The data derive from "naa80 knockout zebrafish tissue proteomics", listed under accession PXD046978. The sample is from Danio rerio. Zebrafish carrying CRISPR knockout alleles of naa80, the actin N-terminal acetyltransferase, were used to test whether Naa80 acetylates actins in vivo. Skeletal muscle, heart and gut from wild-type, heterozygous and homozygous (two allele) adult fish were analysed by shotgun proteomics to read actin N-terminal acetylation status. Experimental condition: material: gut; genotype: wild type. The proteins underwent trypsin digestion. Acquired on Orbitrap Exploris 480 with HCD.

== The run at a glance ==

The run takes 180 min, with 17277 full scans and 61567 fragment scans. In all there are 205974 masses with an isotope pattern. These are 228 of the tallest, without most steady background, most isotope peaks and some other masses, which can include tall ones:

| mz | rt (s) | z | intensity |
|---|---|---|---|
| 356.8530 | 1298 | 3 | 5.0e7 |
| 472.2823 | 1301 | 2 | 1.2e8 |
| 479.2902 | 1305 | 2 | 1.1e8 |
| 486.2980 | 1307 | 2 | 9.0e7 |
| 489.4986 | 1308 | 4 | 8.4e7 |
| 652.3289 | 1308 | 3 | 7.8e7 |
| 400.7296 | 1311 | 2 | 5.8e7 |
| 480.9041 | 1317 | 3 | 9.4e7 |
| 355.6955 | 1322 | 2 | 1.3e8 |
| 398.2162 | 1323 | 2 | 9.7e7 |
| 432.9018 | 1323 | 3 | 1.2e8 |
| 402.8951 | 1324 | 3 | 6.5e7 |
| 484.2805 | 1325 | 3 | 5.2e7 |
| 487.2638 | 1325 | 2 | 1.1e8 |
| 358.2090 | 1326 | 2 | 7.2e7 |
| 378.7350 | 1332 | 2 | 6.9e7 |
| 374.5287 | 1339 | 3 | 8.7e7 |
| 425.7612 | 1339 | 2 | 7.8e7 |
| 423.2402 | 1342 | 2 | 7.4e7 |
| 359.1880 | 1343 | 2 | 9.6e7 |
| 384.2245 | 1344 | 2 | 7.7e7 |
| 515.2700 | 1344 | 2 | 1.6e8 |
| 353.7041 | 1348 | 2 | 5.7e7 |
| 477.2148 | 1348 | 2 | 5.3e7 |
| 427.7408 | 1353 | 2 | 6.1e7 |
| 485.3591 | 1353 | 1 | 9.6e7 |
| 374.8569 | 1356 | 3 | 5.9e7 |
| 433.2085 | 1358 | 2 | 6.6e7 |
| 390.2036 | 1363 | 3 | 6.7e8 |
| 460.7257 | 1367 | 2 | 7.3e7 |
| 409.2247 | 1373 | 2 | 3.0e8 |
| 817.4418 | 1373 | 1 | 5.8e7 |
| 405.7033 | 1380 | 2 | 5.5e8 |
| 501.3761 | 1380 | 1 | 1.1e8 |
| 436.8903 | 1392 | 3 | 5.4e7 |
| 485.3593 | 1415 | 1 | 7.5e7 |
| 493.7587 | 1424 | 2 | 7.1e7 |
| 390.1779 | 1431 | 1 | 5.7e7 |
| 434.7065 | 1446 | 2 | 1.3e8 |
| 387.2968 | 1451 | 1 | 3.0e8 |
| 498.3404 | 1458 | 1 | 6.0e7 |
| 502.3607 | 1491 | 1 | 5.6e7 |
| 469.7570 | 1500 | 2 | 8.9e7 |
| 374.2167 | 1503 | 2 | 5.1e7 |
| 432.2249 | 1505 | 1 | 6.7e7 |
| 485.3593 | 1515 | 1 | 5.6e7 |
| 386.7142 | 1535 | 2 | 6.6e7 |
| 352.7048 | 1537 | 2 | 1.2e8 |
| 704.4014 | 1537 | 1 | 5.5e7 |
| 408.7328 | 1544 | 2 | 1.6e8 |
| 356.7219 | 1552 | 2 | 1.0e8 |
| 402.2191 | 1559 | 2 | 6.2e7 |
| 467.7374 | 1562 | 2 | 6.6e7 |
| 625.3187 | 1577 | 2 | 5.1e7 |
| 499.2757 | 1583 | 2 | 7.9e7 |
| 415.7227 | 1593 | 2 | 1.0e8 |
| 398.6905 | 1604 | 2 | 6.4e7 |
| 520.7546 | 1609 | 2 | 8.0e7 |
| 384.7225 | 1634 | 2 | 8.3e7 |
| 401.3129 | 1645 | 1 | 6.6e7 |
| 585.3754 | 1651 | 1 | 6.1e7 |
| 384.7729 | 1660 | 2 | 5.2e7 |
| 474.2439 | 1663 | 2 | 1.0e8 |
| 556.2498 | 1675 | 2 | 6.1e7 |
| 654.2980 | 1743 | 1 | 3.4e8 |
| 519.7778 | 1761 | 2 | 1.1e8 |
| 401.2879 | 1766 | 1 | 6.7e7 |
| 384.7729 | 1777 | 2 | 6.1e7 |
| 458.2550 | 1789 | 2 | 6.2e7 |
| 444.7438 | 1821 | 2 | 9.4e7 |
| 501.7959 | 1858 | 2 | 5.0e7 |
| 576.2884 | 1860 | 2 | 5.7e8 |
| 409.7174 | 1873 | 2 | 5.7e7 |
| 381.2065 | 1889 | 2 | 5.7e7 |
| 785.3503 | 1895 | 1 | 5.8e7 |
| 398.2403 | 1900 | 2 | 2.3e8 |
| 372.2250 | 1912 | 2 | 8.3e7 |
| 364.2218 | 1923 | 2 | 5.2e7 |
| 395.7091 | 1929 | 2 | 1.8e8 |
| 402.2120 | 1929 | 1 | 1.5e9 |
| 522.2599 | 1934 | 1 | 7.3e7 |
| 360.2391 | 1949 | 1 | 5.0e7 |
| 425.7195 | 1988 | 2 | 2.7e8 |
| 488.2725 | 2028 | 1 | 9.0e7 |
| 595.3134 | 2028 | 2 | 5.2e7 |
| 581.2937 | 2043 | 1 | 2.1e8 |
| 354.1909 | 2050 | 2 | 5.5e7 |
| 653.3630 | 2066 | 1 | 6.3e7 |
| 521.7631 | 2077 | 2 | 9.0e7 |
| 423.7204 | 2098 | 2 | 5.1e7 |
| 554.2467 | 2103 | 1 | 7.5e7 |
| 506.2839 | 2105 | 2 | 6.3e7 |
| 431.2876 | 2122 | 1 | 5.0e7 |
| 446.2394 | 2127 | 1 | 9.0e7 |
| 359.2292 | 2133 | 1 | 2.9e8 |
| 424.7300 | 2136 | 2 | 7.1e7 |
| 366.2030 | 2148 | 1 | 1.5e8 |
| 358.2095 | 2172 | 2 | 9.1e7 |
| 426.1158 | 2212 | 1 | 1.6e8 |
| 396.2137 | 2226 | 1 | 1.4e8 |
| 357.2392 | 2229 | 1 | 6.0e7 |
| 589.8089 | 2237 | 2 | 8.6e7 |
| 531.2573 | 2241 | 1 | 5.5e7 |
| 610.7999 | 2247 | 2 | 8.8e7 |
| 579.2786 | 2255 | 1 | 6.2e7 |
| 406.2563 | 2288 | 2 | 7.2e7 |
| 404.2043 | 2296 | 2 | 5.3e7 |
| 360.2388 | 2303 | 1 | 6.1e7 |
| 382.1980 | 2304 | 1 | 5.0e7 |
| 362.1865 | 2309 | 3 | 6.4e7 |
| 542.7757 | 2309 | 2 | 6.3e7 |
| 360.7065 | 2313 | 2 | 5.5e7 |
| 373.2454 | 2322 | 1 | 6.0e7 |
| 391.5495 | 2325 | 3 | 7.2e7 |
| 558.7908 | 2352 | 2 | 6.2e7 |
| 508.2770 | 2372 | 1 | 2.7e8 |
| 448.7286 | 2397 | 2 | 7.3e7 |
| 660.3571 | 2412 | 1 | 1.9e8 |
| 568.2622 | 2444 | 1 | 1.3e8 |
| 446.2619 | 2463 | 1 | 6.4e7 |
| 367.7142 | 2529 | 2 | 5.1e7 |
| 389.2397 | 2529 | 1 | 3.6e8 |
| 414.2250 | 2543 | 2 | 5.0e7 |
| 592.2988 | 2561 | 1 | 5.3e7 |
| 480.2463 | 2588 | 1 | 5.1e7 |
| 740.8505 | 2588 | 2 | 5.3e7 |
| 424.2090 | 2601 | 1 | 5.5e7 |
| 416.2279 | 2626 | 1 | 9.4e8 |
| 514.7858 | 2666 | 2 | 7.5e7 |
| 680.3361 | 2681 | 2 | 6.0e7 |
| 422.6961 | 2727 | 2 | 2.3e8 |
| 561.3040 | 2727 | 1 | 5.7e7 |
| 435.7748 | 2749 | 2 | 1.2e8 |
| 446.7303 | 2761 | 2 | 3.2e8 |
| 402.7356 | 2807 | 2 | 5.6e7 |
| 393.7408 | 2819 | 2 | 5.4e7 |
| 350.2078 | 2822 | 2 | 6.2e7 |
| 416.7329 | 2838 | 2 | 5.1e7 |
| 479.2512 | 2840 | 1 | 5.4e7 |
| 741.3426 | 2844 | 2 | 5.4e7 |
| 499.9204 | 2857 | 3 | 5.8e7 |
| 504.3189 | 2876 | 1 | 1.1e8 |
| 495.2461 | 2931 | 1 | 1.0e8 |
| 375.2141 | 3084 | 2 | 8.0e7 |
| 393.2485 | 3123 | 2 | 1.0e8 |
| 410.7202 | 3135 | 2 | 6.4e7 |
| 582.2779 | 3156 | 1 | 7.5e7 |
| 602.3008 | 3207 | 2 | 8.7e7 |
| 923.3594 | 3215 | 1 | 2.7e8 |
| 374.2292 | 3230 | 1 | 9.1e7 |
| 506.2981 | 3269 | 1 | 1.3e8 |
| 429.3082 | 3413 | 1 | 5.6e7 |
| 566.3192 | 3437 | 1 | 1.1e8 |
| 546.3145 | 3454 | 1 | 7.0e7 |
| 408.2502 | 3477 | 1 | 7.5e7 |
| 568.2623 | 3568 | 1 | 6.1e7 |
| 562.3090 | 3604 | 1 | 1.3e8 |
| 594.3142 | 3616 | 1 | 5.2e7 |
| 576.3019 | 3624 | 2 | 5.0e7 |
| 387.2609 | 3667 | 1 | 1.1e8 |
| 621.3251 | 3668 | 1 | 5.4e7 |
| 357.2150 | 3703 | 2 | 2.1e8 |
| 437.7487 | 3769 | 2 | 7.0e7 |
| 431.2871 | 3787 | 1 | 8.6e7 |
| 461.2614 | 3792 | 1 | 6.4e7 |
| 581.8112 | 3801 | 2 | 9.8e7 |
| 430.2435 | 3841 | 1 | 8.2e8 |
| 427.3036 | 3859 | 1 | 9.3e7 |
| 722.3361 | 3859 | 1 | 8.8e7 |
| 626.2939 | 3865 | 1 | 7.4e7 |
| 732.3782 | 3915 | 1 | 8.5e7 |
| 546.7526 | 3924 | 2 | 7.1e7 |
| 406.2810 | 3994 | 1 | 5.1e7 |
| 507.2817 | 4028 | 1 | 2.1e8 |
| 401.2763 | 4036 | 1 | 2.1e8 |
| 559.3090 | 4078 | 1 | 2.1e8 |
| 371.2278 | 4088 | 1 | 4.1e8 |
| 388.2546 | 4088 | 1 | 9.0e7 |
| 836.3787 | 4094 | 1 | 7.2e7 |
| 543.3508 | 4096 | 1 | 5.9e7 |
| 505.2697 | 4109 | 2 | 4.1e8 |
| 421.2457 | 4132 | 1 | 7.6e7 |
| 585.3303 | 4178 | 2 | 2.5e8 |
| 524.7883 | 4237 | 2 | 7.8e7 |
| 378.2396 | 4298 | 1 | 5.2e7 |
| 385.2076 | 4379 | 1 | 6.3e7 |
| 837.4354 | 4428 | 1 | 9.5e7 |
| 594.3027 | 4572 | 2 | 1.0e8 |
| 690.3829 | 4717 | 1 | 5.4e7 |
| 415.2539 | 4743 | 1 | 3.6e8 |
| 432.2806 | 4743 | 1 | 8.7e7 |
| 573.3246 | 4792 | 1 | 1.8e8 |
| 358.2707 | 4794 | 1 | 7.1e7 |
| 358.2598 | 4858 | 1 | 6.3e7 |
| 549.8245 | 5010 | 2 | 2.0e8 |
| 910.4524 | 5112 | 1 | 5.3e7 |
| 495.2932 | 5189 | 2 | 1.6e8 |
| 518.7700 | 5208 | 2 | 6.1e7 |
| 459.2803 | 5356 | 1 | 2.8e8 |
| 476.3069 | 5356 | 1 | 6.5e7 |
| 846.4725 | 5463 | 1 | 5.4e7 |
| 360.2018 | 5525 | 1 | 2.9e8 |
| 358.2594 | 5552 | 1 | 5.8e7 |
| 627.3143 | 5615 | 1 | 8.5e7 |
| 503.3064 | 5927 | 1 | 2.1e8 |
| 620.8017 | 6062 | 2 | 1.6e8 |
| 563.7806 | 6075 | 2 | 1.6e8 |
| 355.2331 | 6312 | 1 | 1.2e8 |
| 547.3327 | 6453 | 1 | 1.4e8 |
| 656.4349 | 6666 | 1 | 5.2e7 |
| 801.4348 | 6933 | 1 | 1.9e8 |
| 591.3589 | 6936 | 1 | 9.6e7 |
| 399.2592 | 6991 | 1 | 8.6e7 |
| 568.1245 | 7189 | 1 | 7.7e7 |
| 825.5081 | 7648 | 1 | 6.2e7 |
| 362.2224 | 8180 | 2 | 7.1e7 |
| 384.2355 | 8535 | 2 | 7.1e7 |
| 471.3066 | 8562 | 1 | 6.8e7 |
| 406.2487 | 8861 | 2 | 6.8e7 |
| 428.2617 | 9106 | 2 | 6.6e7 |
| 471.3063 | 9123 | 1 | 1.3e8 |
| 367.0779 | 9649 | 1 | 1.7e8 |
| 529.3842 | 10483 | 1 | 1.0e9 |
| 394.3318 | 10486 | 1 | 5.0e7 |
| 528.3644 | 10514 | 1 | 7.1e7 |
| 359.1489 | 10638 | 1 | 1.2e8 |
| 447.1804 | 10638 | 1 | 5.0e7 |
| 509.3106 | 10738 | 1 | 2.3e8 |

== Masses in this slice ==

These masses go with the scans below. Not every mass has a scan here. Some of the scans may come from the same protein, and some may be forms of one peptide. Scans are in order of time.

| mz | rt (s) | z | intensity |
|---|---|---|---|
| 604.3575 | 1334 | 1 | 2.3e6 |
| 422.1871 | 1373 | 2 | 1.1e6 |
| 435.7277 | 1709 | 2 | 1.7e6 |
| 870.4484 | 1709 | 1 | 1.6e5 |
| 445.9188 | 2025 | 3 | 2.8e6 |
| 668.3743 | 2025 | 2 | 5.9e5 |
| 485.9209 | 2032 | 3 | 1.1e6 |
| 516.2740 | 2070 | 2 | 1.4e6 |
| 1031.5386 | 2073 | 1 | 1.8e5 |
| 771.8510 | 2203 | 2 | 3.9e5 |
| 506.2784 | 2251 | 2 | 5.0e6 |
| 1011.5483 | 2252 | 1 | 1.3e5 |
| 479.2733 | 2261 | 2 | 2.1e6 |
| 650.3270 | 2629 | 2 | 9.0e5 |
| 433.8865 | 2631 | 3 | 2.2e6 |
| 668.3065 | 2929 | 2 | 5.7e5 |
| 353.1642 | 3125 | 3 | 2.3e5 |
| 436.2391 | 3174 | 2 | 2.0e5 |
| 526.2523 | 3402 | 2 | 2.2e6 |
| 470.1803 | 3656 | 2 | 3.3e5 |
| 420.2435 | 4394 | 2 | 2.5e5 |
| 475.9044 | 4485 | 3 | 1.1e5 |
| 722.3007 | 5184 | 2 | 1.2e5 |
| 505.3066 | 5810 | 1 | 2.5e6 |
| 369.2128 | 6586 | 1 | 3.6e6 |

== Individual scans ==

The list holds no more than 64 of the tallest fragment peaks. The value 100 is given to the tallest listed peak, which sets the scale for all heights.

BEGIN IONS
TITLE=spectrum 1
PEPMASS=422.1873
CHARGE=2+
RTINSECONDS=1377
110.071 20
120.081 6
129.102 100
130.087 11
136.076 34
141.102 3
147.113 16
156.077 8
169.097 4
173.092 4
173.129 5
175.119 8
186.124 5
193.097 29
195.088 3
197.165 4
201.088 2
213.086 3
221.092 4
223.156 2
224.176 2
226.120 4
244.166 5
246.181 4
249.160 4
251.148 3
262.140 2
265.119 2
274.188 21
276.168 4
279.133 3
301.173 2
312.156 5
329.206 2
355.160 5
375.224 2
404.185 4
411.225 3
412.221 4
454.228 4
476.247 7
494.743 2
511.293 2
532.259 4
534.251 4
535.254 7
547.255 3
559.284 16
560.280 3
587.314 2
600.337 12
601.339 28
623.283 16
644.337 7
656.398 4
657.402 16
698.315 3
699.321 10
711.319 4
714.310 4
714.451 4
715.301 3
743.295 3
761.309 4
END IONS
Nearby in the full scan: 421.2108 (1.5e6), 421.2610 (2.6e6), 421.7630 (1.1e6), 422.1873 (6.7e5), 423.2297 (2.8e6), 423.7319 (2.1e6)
Peaks accounted for: 136.076 -> imm Y; 175.119 -> y1; 193.097 -> a2; 221.092 -> b2; 274.188 -> y2; 476.247 -> y4; 559.284 -> y5-64; 623.283 -> y5
Possible sequences:
* GYM[Oxidation]SDVR - tentative
Protein: glycine hydroxymethyltransferase (shmt2, A9LDD9), if the peptide is right

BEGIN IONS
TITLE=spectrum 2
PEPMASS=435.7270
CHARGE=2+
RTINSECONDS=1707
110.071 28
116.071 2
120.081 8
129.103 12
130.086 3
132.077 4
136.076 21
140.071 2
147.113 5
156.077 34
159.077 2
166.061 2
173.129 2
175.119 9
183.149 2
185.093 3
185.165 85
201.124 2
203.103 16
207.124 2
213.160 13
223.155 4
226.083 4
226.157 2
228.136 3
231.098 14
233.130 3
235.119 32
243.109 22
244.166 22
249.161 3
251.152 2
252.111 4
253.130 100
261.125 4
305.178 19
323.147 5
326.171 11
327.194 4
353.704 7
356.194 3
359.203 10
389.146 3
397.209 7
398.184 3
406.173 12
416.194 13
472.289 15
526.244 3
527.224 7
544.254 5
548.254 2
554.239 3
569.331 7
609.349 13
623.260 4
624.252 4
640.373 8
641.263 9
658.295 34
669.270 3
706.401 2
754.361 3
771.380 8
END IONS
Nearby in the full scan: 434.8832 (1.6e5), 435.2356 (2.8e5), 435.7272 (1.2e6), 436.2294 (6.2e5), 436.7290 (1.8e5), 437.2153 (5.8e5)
Peaks accounted for: 110.071 -> imm H; 136.076 -> imm Y; 156.077 -> y1; 185.165 -> a2; 213.160 -> b2; 228.136 -> int IN; 233.130 -> int YP-28; 235.119 -> y2-18; 243.109 -> int NQ; 253.130 -> y2; 261.125 -> int YP; 356.194 -> int INQ; 398.184 -> y3-18; 406.173 -> int NQY; 416.194 -> y3; 526.244 -> y4-18; 527.224 -> y4-17; 544.254 -> y4; 641.263 -> y5-17; 658.295 -> y5; 771.380 -> y6
Possible sequences:
* VINQYPH - confident
Protein: Epoxide hydrolase (ephx5, A0A8M9QAE5)

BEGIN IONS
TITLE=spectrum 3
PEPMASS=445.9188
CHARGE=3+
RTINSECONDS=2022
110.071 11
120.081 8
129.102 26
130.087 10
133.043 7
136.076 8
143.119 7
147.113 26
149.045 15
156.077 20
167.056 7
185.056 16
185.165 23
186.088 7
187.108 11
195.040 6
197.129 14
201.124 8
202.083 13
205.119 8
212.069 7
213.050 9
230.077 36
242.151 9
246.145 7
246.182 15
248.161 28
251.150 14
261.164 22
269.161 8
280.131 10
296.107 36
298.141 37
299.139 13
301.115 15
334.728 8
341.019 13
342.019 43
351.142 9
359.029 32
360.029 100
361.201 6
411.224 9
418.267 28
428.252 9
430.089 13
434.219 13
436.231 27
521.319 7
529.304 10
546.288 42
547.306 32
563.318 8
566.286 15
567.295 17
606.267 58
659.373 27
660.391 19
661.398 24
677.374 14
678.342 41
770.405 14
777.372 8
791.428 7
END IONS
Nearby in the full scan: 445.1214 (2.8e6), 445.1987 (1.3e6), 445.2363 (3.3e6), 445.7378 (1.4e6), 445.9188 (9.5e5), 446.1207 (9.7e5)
Peaks accounted for: 110.071 -> imm H; 129.102 -> y1-18; 130.087 -> y1-17; 147.113 -> y1; 246.182 -> y2; 251.150 -> b2; 436.231 -> b4; 546.288 -> y5; 659.373 -> y6; 677.374 -> b6; 770.405 -> y7-17
Possible sequences:
* IHQGIQIGQDVK - confident
Protein: glycine hydroxymethyltransferase (shmt2, A9LDD9)

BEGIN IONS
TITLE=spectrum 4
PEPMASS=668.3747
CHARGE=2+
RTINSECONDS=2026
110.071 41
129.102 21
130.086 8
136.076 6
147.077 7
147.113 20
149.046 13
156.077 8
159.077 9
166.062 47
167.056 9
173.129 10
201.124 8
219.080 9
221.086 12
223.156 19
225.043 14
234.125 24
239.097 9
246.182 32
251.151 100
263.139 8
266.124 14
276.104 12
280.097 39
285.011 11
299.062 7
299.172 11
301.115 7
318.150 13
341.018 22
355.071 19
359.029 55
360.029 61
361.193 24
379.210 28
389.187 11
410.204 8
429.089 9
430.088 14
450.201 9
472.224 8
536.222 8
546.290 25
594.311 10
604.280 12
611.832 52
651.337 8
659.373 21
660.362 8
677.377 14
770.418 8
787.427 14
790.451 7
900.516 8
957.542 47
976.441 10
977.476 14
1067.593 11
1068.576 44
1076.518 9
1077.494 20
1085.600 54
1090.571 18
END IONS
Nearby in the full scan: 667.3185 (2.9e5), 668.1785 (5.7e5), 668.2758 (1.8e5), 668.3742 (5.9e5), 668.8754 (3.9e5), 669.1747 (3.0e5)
Same neutral mass as scan 3, at another charge and at about the same time. Recurring here: scan 3's b2, b6, y1, y2, y5 and y6.
Peaks accounted for: 110.071 -> imm H; 129.102 -> y1-18; 130.086 -> y1-17; 147.113 -> y1; 223.156 -> a2; 246.182 -> y2; 251.151 -> b2; 266.124 -> int HQ; 299.172 -> int QGI; 301.115 -> int GQD; 379.210 -> b3; 546.290 -> y5; 611.832 -> y11^2; 659.373 -> y6; 677.377 -> b6; 787.427 -> y7; 900.516 -> y8; 957.542 -> y9; 1067.593 -> y10-18; 1068.576 -> y10-17; 1085.600 -> y10; 1090.571 -> b10
Possible sequences:
* IHQGIQIGQDVK - confident
Protein: glycine hydroxymethyltransferase (shmt2, A9LDD9)

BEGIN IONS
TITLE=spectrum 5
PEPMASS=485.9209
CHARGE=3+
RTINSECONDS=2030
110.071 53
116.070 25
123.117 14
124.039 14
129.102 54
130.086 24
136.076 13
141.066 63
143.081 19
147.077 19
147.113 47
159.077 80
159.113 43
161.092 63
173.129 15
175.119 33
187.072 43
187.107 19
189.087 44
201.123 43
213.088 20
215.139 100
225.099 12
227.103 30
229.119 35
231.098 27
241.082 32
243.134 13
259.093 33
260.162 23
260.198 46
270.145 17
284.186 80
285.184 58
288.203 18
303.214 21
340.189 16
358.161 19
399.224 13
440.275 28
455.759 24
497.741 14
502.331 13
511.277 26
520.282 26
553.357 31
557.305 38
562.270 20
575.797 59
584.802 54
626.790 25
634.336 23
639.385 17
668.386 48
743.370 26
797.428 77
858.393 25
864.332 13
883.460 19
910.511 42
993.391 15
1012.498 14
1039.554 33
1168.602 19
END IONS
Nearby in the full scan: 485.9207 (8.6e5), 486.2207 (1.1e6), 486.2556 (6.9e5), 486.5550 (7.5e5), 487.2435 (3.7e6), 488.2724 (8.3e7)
Peaks accounted for: 110.071 -> imm H; 161.092 -> a2; 175.119 -> y1; 189.087 -> b2; 260.162 -> a3; 270.145 -> b3-18; 303.214 -> y2; 358.161 -> int VEE; 440.275 -> y3; 455.759 -> y7^2; 511.277 -> y8-18^2; 520.282 -> y8^2; 553.357 -> y4; 575.797 -> y9-18^2; 584.802 -> y9^2; 634.336 -> y10^2; 668.386 -> y5; 797.428 -> y6; 910.511 -> y7; 1039.554 -> y8; 1168.602 -> y9
Possible sequences:
* TSVEEIEDLHKR - confident
Protein: Epoxide hydrolase (ephx5, A0A8M9QAE5)

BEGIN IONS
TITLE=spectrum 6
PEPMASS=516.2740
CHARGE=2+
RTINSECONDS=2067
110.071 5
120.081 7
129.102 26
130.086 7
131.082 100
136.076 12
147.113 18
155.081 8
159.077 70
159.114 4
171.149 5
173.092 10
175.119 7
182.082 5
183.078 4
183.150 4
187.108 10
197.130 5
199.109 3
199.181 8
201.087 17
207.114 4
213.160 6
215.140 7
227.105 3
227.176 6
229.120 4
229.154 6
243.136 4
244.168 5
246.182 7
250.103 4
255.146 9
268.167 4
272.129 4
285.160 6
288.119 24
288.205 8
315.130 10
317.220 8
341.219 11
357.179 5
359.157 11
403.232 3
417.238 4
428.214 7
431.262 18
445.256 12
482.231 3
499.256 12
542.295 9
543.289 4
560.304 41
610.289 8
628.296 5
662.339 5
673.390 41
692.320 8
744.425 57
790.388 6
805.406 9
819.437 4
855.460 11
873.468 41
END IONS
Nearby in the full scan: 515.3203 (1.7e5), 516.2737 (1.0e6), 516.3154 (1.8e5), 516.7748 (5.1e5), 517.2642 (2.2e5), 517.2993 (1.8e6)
Peaks accounted for: 129.102 -> y1-18; 130.086 -> y1-17; 131.082 -> a2; 147.113 -> y1; 159.077 -> b2; 173.092 -> int AE-28; 183.078 -> int AE-18; 201.087 -> int AE; 215.140 -> int IE-28; 229.154 -> y2-17; 243.136 -> int IE; 246.182 -> y2; 288.119 -> b3; 315.130 -> int ENA; 317.220 -> y3; 357.179 -> int IEN; 359.157 -> b4; 428.214 -> int AIEN; 431.262 -> y4; 542.295 -> y5-18; 560.304 -> y5; 673.390 -> y6; 744.425 -> y7; 855.460 -> y8-18; 873.468 -> y8
Possible sequences:
* SAEAIENAVK - confident
Protein: Parvalbumin (pvalb9, Q800A1)

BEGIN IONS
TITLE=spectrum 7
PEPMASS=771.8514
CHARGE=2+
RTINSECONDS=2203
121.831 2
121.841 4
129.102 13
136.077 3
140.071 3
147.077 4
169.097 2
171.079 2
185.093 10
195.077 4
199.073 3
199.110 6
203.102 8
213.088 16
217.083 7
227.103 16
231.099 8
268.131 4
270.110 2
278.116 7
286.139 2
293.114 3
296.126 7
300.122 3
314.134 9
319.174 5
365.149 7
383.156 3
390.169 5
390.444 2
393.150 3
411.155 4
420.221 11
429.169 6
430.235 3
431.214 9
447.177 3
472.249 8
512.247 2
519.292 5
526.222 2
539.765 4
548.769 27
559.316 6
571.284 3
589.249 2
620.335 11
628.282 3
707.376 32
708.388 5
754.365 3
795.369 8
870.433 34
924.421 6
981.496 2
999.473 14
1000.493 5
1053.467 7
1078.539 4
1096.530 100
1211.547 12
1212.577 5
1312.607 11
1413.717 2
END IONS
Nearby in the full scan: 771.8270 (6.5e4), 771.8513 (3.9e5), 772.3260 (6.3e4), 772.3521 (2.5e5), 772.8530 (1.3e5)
Peaks accounted for: 136.077 -> imm Y; 199.073 -> int TD-18; 199.110 -> int PE-28; 203.102 -> a2; 213.088 -> b2-18; 217.083 -> int TD; 227.103 -> int PE; 231.099 -> b2; 293.114 -> int EY; 314.134 -> b3-18; 319.174 -> y3; 390.169 -> int PEY; 420.221 -> y4; 429.169 -> b4-18; 447.177 -> b4; 519.292 -> y5; 526.222 -> b5-18; 539.765 -> y10-18^2; 548.769 -> y10^2; 620.335 -> y6; 707.376 -> y7; 870.433 -> y8; 999.473 -> y9; 1096.530 -> y10; 1211.547 -> y11; 1312.607 -> y12
Possible sequences:
* ETTDPEYSTVTGSR - confident
Protein: Intestinal-type alkaline phosphatase isoform X1 (alpi.2, A0AC58IF05)

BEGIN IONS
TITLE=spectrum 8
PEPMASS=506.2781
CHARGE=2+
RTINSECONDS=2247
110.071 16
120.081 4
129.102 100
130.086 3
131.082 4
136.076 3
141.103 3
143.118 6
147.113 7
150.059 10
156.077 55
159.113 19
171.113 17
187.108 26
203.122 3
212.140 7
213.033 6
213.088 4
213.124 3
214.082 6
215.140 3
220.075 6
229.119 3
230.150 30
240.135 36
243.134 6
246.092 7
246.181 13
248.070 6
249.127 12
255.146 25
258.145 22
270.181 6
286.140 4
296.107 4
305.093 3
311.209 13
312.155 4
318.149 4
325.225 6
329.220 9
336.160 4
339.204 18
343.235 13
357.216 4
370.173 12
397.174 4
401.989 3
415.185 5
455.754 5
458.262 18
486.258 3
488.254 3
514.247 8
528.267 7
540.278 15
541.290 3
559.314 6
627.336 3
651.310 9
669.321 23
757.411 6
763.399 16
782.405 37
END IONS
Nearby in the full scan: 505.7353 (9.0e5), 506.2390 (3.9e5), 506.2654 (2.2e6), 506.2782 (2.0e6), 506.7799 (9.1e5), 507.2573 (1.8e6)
Peaks accounted for: 110.071 -> imm H; 156.077 -> y1; 212.140 -> b2-18; 213.124 -> b2-17; 230.150 -> b2; 255.146 -> y2; 286.140 -> int GID; 325.225 -> b3-18; 343.235 -> b3; 370.173 -> y3; 415.185 -> int EGID; 455.754 -> y8^2; 540.278 -> y5; 651.310 -> y6-18; 669.321 -> y6; 757.411 -> b7; 782.405 -> y7
Possible sequences:
* TKIEGIDVH - confident
Protein: Epoxide hydrolase (ephx5, A0A8M9QAE5)

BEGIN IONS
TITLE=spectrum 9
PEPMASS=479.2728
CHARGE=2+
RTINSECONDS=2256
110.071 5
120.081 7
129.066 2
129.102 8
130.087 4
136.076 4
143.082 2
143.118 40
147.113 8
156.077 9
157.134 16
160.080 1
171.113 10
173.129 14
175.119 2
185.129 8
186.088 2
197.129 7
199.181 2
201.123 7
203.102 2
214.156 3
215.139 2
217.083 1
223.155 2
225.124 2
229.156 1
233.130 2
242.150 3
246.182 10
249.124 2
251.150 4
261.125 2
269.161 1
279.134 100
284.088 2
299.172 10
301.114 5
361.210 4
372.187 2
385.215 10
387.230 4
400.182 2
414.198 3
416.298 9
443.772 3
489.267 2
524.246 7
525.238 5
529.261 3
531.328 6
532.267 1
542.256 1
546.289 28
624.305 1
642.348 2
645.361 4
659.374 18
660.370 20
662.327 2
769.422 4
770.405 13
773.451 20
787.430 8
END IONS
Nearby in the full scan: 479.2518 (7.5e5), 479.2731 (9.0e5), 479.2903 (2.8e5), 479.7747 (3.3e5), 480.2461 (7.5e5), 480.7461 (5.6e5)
Against scan 3, the neutral mass is about 378.20 Da lighter. Recurring here: scan 3's y1, y2, y5 and y6. Moved by the same mass: scan 3's b6 to 299.172 (b3 here).
Peaks accounted for: 129.102 -> y1-18; 130.087 -> y1-17; 143.118 -> a2; 147.113 -> y1; 171.113 -> b2; 229.156 -> y2-17; 246.182 -> y2; 299.172 -> b3; 301.114 -> int GQD; 361.210 -> y3; 385.215 -> y7-18^2; 400.182 -> int GQDV; 414.198 -> int IGQD; 489.267 -> y4; 529.261 -> y5-17; 546.289 -> y5; 642.348 -> y6-17; 659.374 -> y6; 769.422 -> y7-18; 770.405 -> y7-17; 787.430 -> y7
Possible sequences:
* GIQIGQDVK - confident
Protein: glycine hydroxymethyltransferase (shmt2, A9LDD9)

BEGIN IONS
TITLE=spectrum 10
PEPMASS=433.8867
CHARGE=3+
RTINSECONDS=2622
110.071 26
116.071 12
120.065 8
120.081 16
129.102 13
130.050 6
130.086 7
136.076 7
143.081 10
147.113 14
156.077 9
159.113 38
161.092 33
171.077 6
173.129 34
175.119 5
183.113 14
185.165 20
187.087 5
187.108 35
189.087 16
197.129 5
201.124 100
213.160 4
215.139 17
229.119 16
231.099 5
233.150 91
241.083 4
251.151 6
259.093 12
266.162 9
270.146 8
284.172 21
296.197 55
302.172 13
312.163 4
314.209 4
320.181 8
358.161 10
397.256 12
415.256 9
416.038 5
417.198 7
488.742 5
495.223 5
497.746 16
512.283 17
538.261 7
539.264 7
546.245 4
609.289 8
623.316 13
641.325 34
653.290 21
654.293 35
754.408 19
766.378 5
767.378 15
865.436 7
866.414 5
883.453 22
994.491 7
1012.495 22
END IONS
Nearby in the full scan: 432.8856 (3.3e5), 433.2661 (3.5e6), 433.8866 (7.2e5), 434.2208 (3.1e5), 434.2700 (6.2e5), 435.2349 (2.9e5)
Relative to scan 5, this peptide measures about 156.10 Da lighter. Shared peaks include scan 5's b2. Moved by the same mass: scan 5's y2 to 147.113 (y1 here), y3 to 284.172 (y2 here), y4 to 397.256 (y3 here), y5 to 512.283 (y4 here), y6 to 641.325 (y5 here).
Peaks accounted for: 110.071 -> imm H; 129.102 -> y1-18; 130.086 -> y1-17; 147.113 -> y1; 161.092 -> a2; 171.077 -> b2-18; 189.087 -> b2; 266.162 -> y2-18; 270.146 -> b3-18; 284.172 -> y2; 312.163 -> y5-18^2; 358.161 -> int VEE; 397.256 -> y3; 417.198 -> b4; 495.223 -> int EDLH; 497.746 -> y8-18^2; 512.283 -> y4; 546.245 -> b5; 623.316 -> y5-18; 641.325 -> y5; 754.408 -> y6; 865.436 -> y7-18; 883.453 -> y7; 994.491 -> y8-18; 1012.495 -> y8
Possible sequences:
* TSVEEIEDLHK - confident
Protein: Epoxide hydrolase (ephx5, A0A8M9QAE5)

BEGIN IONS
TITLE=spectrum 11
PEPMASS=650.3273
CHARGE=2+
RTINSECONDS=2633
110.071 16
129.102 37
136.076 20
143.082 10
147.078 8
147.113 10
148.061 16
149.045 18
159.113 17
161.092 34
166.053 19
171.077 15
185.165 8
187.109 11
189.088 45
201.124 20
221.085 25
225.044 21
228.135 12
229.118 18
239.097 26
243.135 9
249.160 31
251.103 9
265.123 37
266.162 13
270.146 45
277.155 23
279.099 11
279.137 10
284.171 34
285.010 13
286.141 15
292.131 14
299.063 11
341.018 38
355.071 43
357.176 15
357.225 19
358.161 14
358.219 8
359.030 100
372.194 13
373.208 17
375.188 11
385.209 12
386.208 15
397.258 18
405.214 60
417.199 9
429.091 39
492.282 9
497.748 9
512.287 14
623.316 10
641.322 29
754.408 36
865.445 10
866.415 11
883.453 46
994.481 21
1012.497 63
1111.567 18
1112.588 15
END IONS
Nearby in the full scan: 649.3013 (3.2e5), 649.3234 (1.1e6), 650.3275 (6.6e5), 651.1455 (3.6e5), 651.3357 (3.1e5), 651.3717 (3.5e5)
Same neutral mass as scan 10, in a different charge state and at about the same time. The peaks in common include that scan's y1, y2, y3, y4, y5, y6, y7 and y8.
Peaks accounted for: 110.071 -> imm H; 129.102 -> y1-18; 147.113 -> y1; 161.092 -> a2; 171.077 -> b2-18; 189.088 -> b2; 266.162 -> y2-18; 270.146 -> b3-18; 284.171 -> y2; 358.161 -> int VEE; 397.258 -> y3; 417.199 -> b4; 497.748 -> y8-18^2; 512.287 -> y4; 623.316 -> y5-18; 641.322 -> y5; 754.408 -> y6; 865.445 -> y7-18; 883.453 -> y7; 994.481 -> y8-18; 1012.497 -> y8; 1111.567 -> y9
Possible sequences:
* TSVEEIEDLHK - confident
Protein: Epoxide hydrolase (ephx5, A0A8M9QAE5)

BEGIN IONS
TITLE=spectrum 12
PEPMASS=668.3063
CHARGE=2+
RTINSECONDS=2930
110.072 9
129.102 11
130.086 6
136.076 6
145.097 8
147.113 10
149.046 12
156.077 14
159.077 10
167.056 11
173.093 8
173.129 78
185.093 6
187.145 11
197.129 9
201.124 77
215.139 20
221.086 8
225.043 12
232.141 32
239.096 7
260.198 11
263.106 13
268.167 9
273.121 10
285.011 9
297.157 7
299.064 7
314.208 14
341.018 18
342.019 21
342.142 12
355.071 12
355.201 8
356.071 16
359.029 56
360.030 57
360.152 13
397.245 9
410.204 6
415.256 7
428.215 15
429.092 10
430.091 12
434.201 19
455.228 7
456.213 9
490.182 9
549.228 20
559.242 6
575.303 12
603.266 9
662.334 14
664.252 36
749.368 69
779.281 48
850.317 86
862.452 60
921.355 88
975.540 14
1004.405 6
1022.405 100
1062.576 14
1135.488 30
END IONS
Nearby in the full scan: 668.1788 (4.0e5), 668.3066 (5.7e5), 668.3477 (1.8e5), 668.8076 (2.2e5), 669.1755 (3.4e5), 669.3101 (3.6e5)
Peaks accounted for: 145.097 -> int TA-28; 173.093 -> int TA; 173.129 -> a2; 187.145 -> int LT-28; 197.129 -> int LT-18; 201.124 -> b2; 215.139 -> int LT; 232.141 -> y2; 314.208 -> b3; 397.245 -> b4-18; 415.256 -> b4; 434.201 -> y4; 549.228 -> y5; 559.242 -> y11-18^2; 664.252 -> y6; 779.281 -> y7; 850.317 -> y8; 921.355 -> y9; 1022.405 -> y10; 1135.488 -> y11
Possible sequences:
* SLLTAADDDSDGR - confident
Protein: Parvalbumin (pvalb9, Q800A1)

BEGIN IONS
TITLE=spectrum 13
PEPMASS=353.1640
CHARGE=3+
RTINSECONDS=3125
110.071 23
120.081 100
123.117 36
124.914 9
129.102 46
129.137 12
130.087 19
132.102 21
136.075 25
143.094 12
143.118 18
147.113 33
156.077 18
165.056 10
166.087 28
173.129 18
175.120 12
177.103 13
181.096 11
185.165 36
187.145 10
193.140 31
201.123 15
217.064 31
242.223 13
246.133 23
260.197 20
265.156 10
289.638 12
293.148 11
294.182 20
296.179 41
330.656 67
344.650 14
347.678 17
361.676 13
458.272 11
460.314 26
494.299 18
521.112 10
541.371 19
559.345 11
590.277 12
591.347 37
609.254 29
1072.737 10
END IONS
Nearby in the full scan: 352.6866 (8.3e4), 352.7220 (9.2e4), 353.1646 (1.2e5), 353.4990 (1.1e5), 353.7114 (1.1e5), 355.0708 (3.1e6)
Peaks accounted for: none
Possible sequences: unassigned

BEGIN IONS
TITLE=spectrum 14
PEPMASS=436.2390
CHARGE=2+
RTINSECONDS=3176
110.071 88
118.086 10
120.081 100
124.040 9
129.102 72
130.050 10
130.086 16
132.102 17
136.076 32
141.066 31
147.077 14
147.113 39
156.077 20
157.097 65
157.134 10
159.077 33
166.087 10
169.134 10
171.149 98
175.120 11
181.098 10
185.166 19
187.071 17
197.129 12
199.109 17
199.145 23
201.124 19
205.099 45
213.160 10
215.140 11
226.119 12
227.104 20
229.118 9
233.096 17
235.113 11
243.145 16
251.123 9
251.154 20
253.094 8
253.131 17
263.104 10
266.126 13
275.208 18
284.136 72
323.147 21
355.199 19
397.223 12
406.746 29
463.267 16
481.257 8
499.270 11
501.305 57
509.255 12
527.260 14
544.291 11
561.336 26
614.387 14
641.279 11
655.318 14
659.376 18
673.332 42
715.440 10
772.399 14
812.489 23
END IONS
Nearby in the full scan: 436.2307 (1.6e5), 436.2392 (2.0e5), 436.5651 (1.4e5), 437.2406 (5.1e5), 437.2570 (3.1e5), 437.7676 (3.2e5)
Peaks accounted for: 110.071 -> imm H; 120.081 -> imm F; 130.050 -> y1-17; 147.077 -> y1; 171.149 -> a2; 199.145 -> b2; 266.126 -> y2-18; 284.136 -> y2; 397.223 -> y3; 527.260 -> y4-17; 544.291 -> y4; 655.318 -> y5-18; 673.332 -> y5; 772.399 -> y6
Possible sequences:
* VVEFIHQ - confident
Protein: glycine hydroxymethyltransferase (shmt2, A9LDD9)

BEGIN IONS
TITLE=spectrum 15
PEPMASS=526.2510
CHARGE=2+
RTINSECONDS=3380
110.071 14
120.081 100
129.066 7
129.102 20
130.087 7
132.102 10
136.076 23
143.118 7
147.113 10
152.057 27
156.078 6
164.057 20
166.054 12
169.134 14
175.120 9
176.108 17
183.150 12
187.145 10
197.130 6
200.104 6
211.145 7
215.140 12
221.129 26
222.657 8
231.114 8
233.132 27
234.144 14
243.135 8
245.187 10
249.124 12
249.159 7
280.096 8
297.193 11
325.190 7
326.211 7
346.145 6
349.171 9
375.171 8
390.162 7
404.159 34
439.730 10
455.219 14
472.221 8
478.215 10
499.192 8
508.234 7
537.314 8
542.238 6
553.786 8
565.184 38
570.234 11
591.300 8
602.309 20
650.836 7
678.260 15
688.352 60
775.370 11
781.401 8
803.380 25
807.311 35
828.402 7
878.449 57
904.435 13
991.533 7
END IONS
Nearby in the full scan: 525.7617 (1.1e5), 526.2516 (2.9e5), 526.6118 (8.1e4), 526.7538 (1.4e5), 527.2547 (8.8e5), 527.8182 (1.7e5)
Peaks accounted for: 120.081 -> imm F; 129.102 -> y1-18; 130.087 -> y1-17; 147.113 -> y1; 221.129 -> a2; 231.114 -> b2-18; 234.144 -> y2; 249.124 -> b2; 346.145 -> b3-18; 349.171 -> y3; 478.215 -> y4; 591.300 -> y5; 688.352 -> y6; 803.380 -> y7; 904.435 -> y8
Possible sequences:
* FTDPLEDSK - confident
Protein: Epoxide hydrolase (ephx5, A0A8M9QAE5)

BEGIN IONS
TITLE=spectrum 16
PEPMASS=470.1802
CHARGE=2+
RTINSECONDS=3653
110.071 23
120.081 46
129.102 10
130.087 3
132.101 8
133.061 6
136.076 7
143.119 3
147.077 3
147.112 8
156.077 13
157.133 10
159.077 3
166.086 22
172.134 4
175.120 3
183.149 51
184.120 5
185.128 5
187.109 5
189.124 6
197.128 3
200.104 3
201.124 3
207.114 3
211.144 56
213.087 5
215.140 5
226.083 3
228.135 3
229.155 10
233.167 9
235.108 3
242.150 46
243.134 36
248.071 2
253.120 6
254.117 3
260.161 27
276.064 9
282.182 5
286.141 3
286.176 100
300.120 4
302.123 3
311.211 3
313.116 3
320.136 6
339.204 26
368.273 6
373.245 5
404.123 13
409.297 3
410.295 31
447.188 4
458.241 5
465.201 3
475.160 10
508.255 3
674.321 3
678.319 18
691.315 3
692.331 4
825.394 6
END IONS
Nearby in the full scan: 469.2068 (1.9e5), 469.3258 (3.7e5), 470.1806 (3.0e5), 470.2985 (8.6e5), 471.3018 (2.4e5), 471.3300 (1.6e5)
Peaks accounted for: 120.081 -> imm F; 166.086 -> y1; 235.108 -> y2-18; 248.071 -> a2; 253.120 -> y2; 276.064 -> b2; 404.123 -> b3; 447.188 -> y4-18; 465.201 -> y4; 475.160 -> b4
Possible sequences:
* DC[Carbamidomethyl]QAPDSF - leaning
Protein: Parvalbumin (pvalb9, Q800A1), if the peptide is right

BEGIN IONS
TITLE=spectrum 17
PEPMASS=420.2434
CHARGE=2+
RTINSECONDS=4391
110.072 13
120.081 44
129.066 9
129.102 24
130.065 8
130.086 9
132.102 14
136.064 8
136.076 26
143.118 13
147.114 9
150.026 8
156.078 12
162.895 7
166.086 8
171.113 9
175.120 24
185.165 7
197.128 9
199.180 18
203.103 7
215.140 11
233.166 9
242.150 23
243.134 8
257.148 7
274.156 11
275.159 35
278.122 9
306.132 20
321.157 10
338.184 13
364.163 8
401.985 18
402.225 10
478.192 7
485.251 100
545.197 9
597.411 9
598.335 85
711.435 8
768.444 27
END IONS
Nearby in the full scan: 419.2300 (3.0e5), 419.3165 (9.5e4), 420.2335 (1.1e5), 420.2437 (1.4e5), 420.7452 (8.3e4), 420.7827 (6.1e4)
Peaks accounted for: 120.081 -> imm F; 129.066 -> b2; 136.076 -> imm Y; 143.118 -> int GL-28; 171.113 -> int GL; 175.120 -> y1; 242.150 -> b3; 321.157 -> y2-17; 338.184 -> y2; 485.251 -> y3; 598.335 -> y4; 768.444 -> y6
Possible sequences:
* AGLIFYR - fairly confident
Protein: glycine hydroxymethyltransferase (shmt2, A9LDD9)

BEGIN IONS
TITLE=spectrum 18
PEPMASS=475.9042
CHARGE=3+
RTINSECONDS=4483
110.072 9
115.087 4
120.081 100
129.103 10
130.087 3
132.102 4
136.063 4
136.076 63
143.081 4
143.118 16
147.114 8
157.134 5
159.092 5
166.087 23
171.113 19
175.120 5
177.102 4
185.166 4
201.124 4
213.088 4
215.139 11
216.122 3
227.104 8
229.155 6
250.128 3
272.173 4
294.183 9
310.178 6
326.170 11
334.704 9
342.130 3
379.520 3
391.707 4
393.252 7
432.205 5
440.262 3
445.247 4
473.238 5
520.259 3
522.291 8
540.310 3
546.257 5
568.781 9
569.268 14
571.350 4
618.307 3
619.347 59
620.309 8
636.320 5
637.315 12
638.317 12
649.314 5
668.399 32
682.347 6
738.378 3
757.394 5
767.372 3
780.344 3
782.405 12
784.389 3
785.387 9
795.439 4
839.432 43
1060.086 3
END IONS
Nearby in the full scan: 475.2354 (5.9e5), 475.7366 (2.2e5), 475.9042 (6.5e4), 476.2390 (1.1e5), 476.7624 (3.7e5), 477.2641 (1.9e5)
Peaks accounted for: 110.072 -> imm H; 115.087 -> a2; 120.081 -> imm F; 143.081 -> b2; 175.120 -> y1; 272.173 -> y2; 342.130 -> int PDE; 432.205 -> y3; 520.259 -> y8^2; 568.781 -> y9^2; 569.268 -> y4; 682.347 -> y5; 795.439 -> y6; 839.432 -> b8-18
Possible sequences:
* AAFPDELLHC[Carbamidomethyl]PR - confident
Protein: Epoxide hydrolase (ephx5, A0A8M9QAE5)

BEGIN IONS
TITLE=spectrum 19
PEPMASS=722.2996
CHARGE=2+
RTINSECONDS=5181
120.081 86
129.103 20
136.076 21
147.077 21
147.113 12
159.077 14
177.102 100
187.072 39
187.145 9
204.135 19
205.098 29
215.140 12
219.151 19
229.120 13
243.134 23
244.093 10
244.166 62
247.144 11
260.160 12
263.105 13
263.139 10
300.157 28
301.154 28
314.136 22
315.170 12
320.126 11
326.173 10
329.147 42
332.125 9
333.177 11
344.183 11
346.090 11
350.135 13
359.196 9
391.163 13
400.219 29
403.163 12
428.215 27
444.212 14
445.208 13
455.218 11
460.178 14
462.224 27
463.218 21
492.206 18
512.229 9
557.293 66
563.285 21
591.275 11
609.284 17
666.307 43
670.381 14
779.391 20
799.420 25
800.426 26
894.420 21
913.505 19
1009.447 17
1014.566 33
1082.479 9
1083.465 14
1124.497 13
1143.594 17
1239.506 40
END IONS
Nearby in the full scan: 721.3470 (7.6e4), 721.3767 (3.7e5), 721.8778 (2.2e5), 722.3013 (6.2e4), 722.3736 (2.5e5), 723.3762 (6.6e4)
Peaks accounted for: 120.081 -> imm F; 129.103 -> y1-18; 147.113 -> y1; 177.102 -> a2; 204.135 -> y2; 205.098 -> b2; 315.170 -> y3-18; 320.126 -> b3; 333.177 -> y3; 346.090 -> int DDD; 444.212 -> y4-18; 462.224 -> y4; 591.275 -> y5-18; 609.284 -> y5; 666.307 -> y6; 779.391 -> y7; 894.420 -> y8; 1009.447 -> y9; 1239.506 -> y11
Possible sequences:
* GFDDDDLGFEEGK - confident
Protein: CDC42 effector protein (Rho GTPase-binding) 4b (cdc42ep4b, E7F7G6)

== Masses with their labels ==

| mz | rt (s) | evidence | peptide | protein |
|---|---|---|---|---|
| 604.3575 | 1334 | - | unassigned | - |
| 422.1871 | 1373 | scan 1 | GYM[Oxidation]SDVR (uncertain) | shmt2, if the peptide is right |
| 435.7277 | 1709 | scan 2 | VINQYPH | ephx5 |
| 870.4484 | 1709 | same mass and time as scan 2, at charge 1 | VINQYPH | ephx5 |
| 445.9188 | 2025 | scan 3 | IHQGIQIGQDVK | shmt2 |
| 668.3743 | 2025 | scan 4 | IHQGIQIGQDVK | shmt2 |
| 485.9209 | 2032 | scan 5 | TSVEEIEDLHKR | ephx5 |
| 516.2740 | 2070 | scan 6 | SAEAIENAVK | pvalb9 |
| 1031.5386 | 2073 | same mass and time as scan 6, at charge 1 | SAEAIENAVK | pvalb9 |
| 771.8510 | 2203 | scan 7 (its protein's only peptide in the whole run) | ETTDPEYSTVTGSR | alpi.2 (rests on one peptide) |
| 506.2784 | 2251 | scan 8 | TKIEGIDVH | ephx5 |
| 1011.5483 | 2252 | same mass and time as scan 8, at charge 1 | TKIEGIDVH | ephx5 |
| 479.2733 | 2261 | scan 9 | GIQIGQDVK | shmt2 |
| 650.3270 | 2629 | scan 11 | TSVEEIEDLHK | ephx5 |
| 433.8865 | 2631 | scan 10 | TSVEEIEDLHK | ephx5 |
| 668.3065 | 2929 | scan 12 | SLLTAADDDSDGR | pvalb9 |
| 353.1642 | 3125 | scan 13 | unassigned | - |
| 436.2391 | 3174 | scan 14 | VVEFIHQ | shmt2 |
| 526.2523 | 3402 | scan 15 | FTDPLEDSK | ephx5 |
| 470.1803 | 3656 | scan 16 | DC[Carbamidomethyl]QAPDSF (uncertain) | pvalb9, if the peptide is right |
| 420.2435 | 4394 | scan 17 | AGLIFYR | shmt2 |
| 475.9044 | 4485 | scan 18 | AAFPDELLHC[Carbamidomethyl]PR | ephx5 |
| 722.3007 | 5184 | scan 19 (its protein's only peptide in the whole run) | GFDDDDLGFEEGK | cdc42ep4b (rests on one peptide) |
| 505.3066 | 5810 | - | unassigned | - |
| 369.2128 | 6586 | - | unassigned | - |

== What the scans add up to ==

- Scans 2, 5, 8, 10, 11, 15 and 18: 6 peptides of Epoxide hydrolase (ephx5, A0A8M9QAE5). These scans cover residues 79-90, 96-104, 133-139, 142-150 and 419-430 of its 480 residues.
- Scans 3, 4, 9, 14 and 17: 4 peptides of glycine hydroxymethyltransferase (shmt2, A9LDD9). These scans cover residues 276-282 and 432-447 of its 492 residues. Scan 1 may belong here too.
- Scans 6 and 12: 2 peptides of Parvalbumin (pvalb9, Q800A1). These scans cover residues 8-17 and 85-97 of its 109 residues. Scan 16 may belong here too.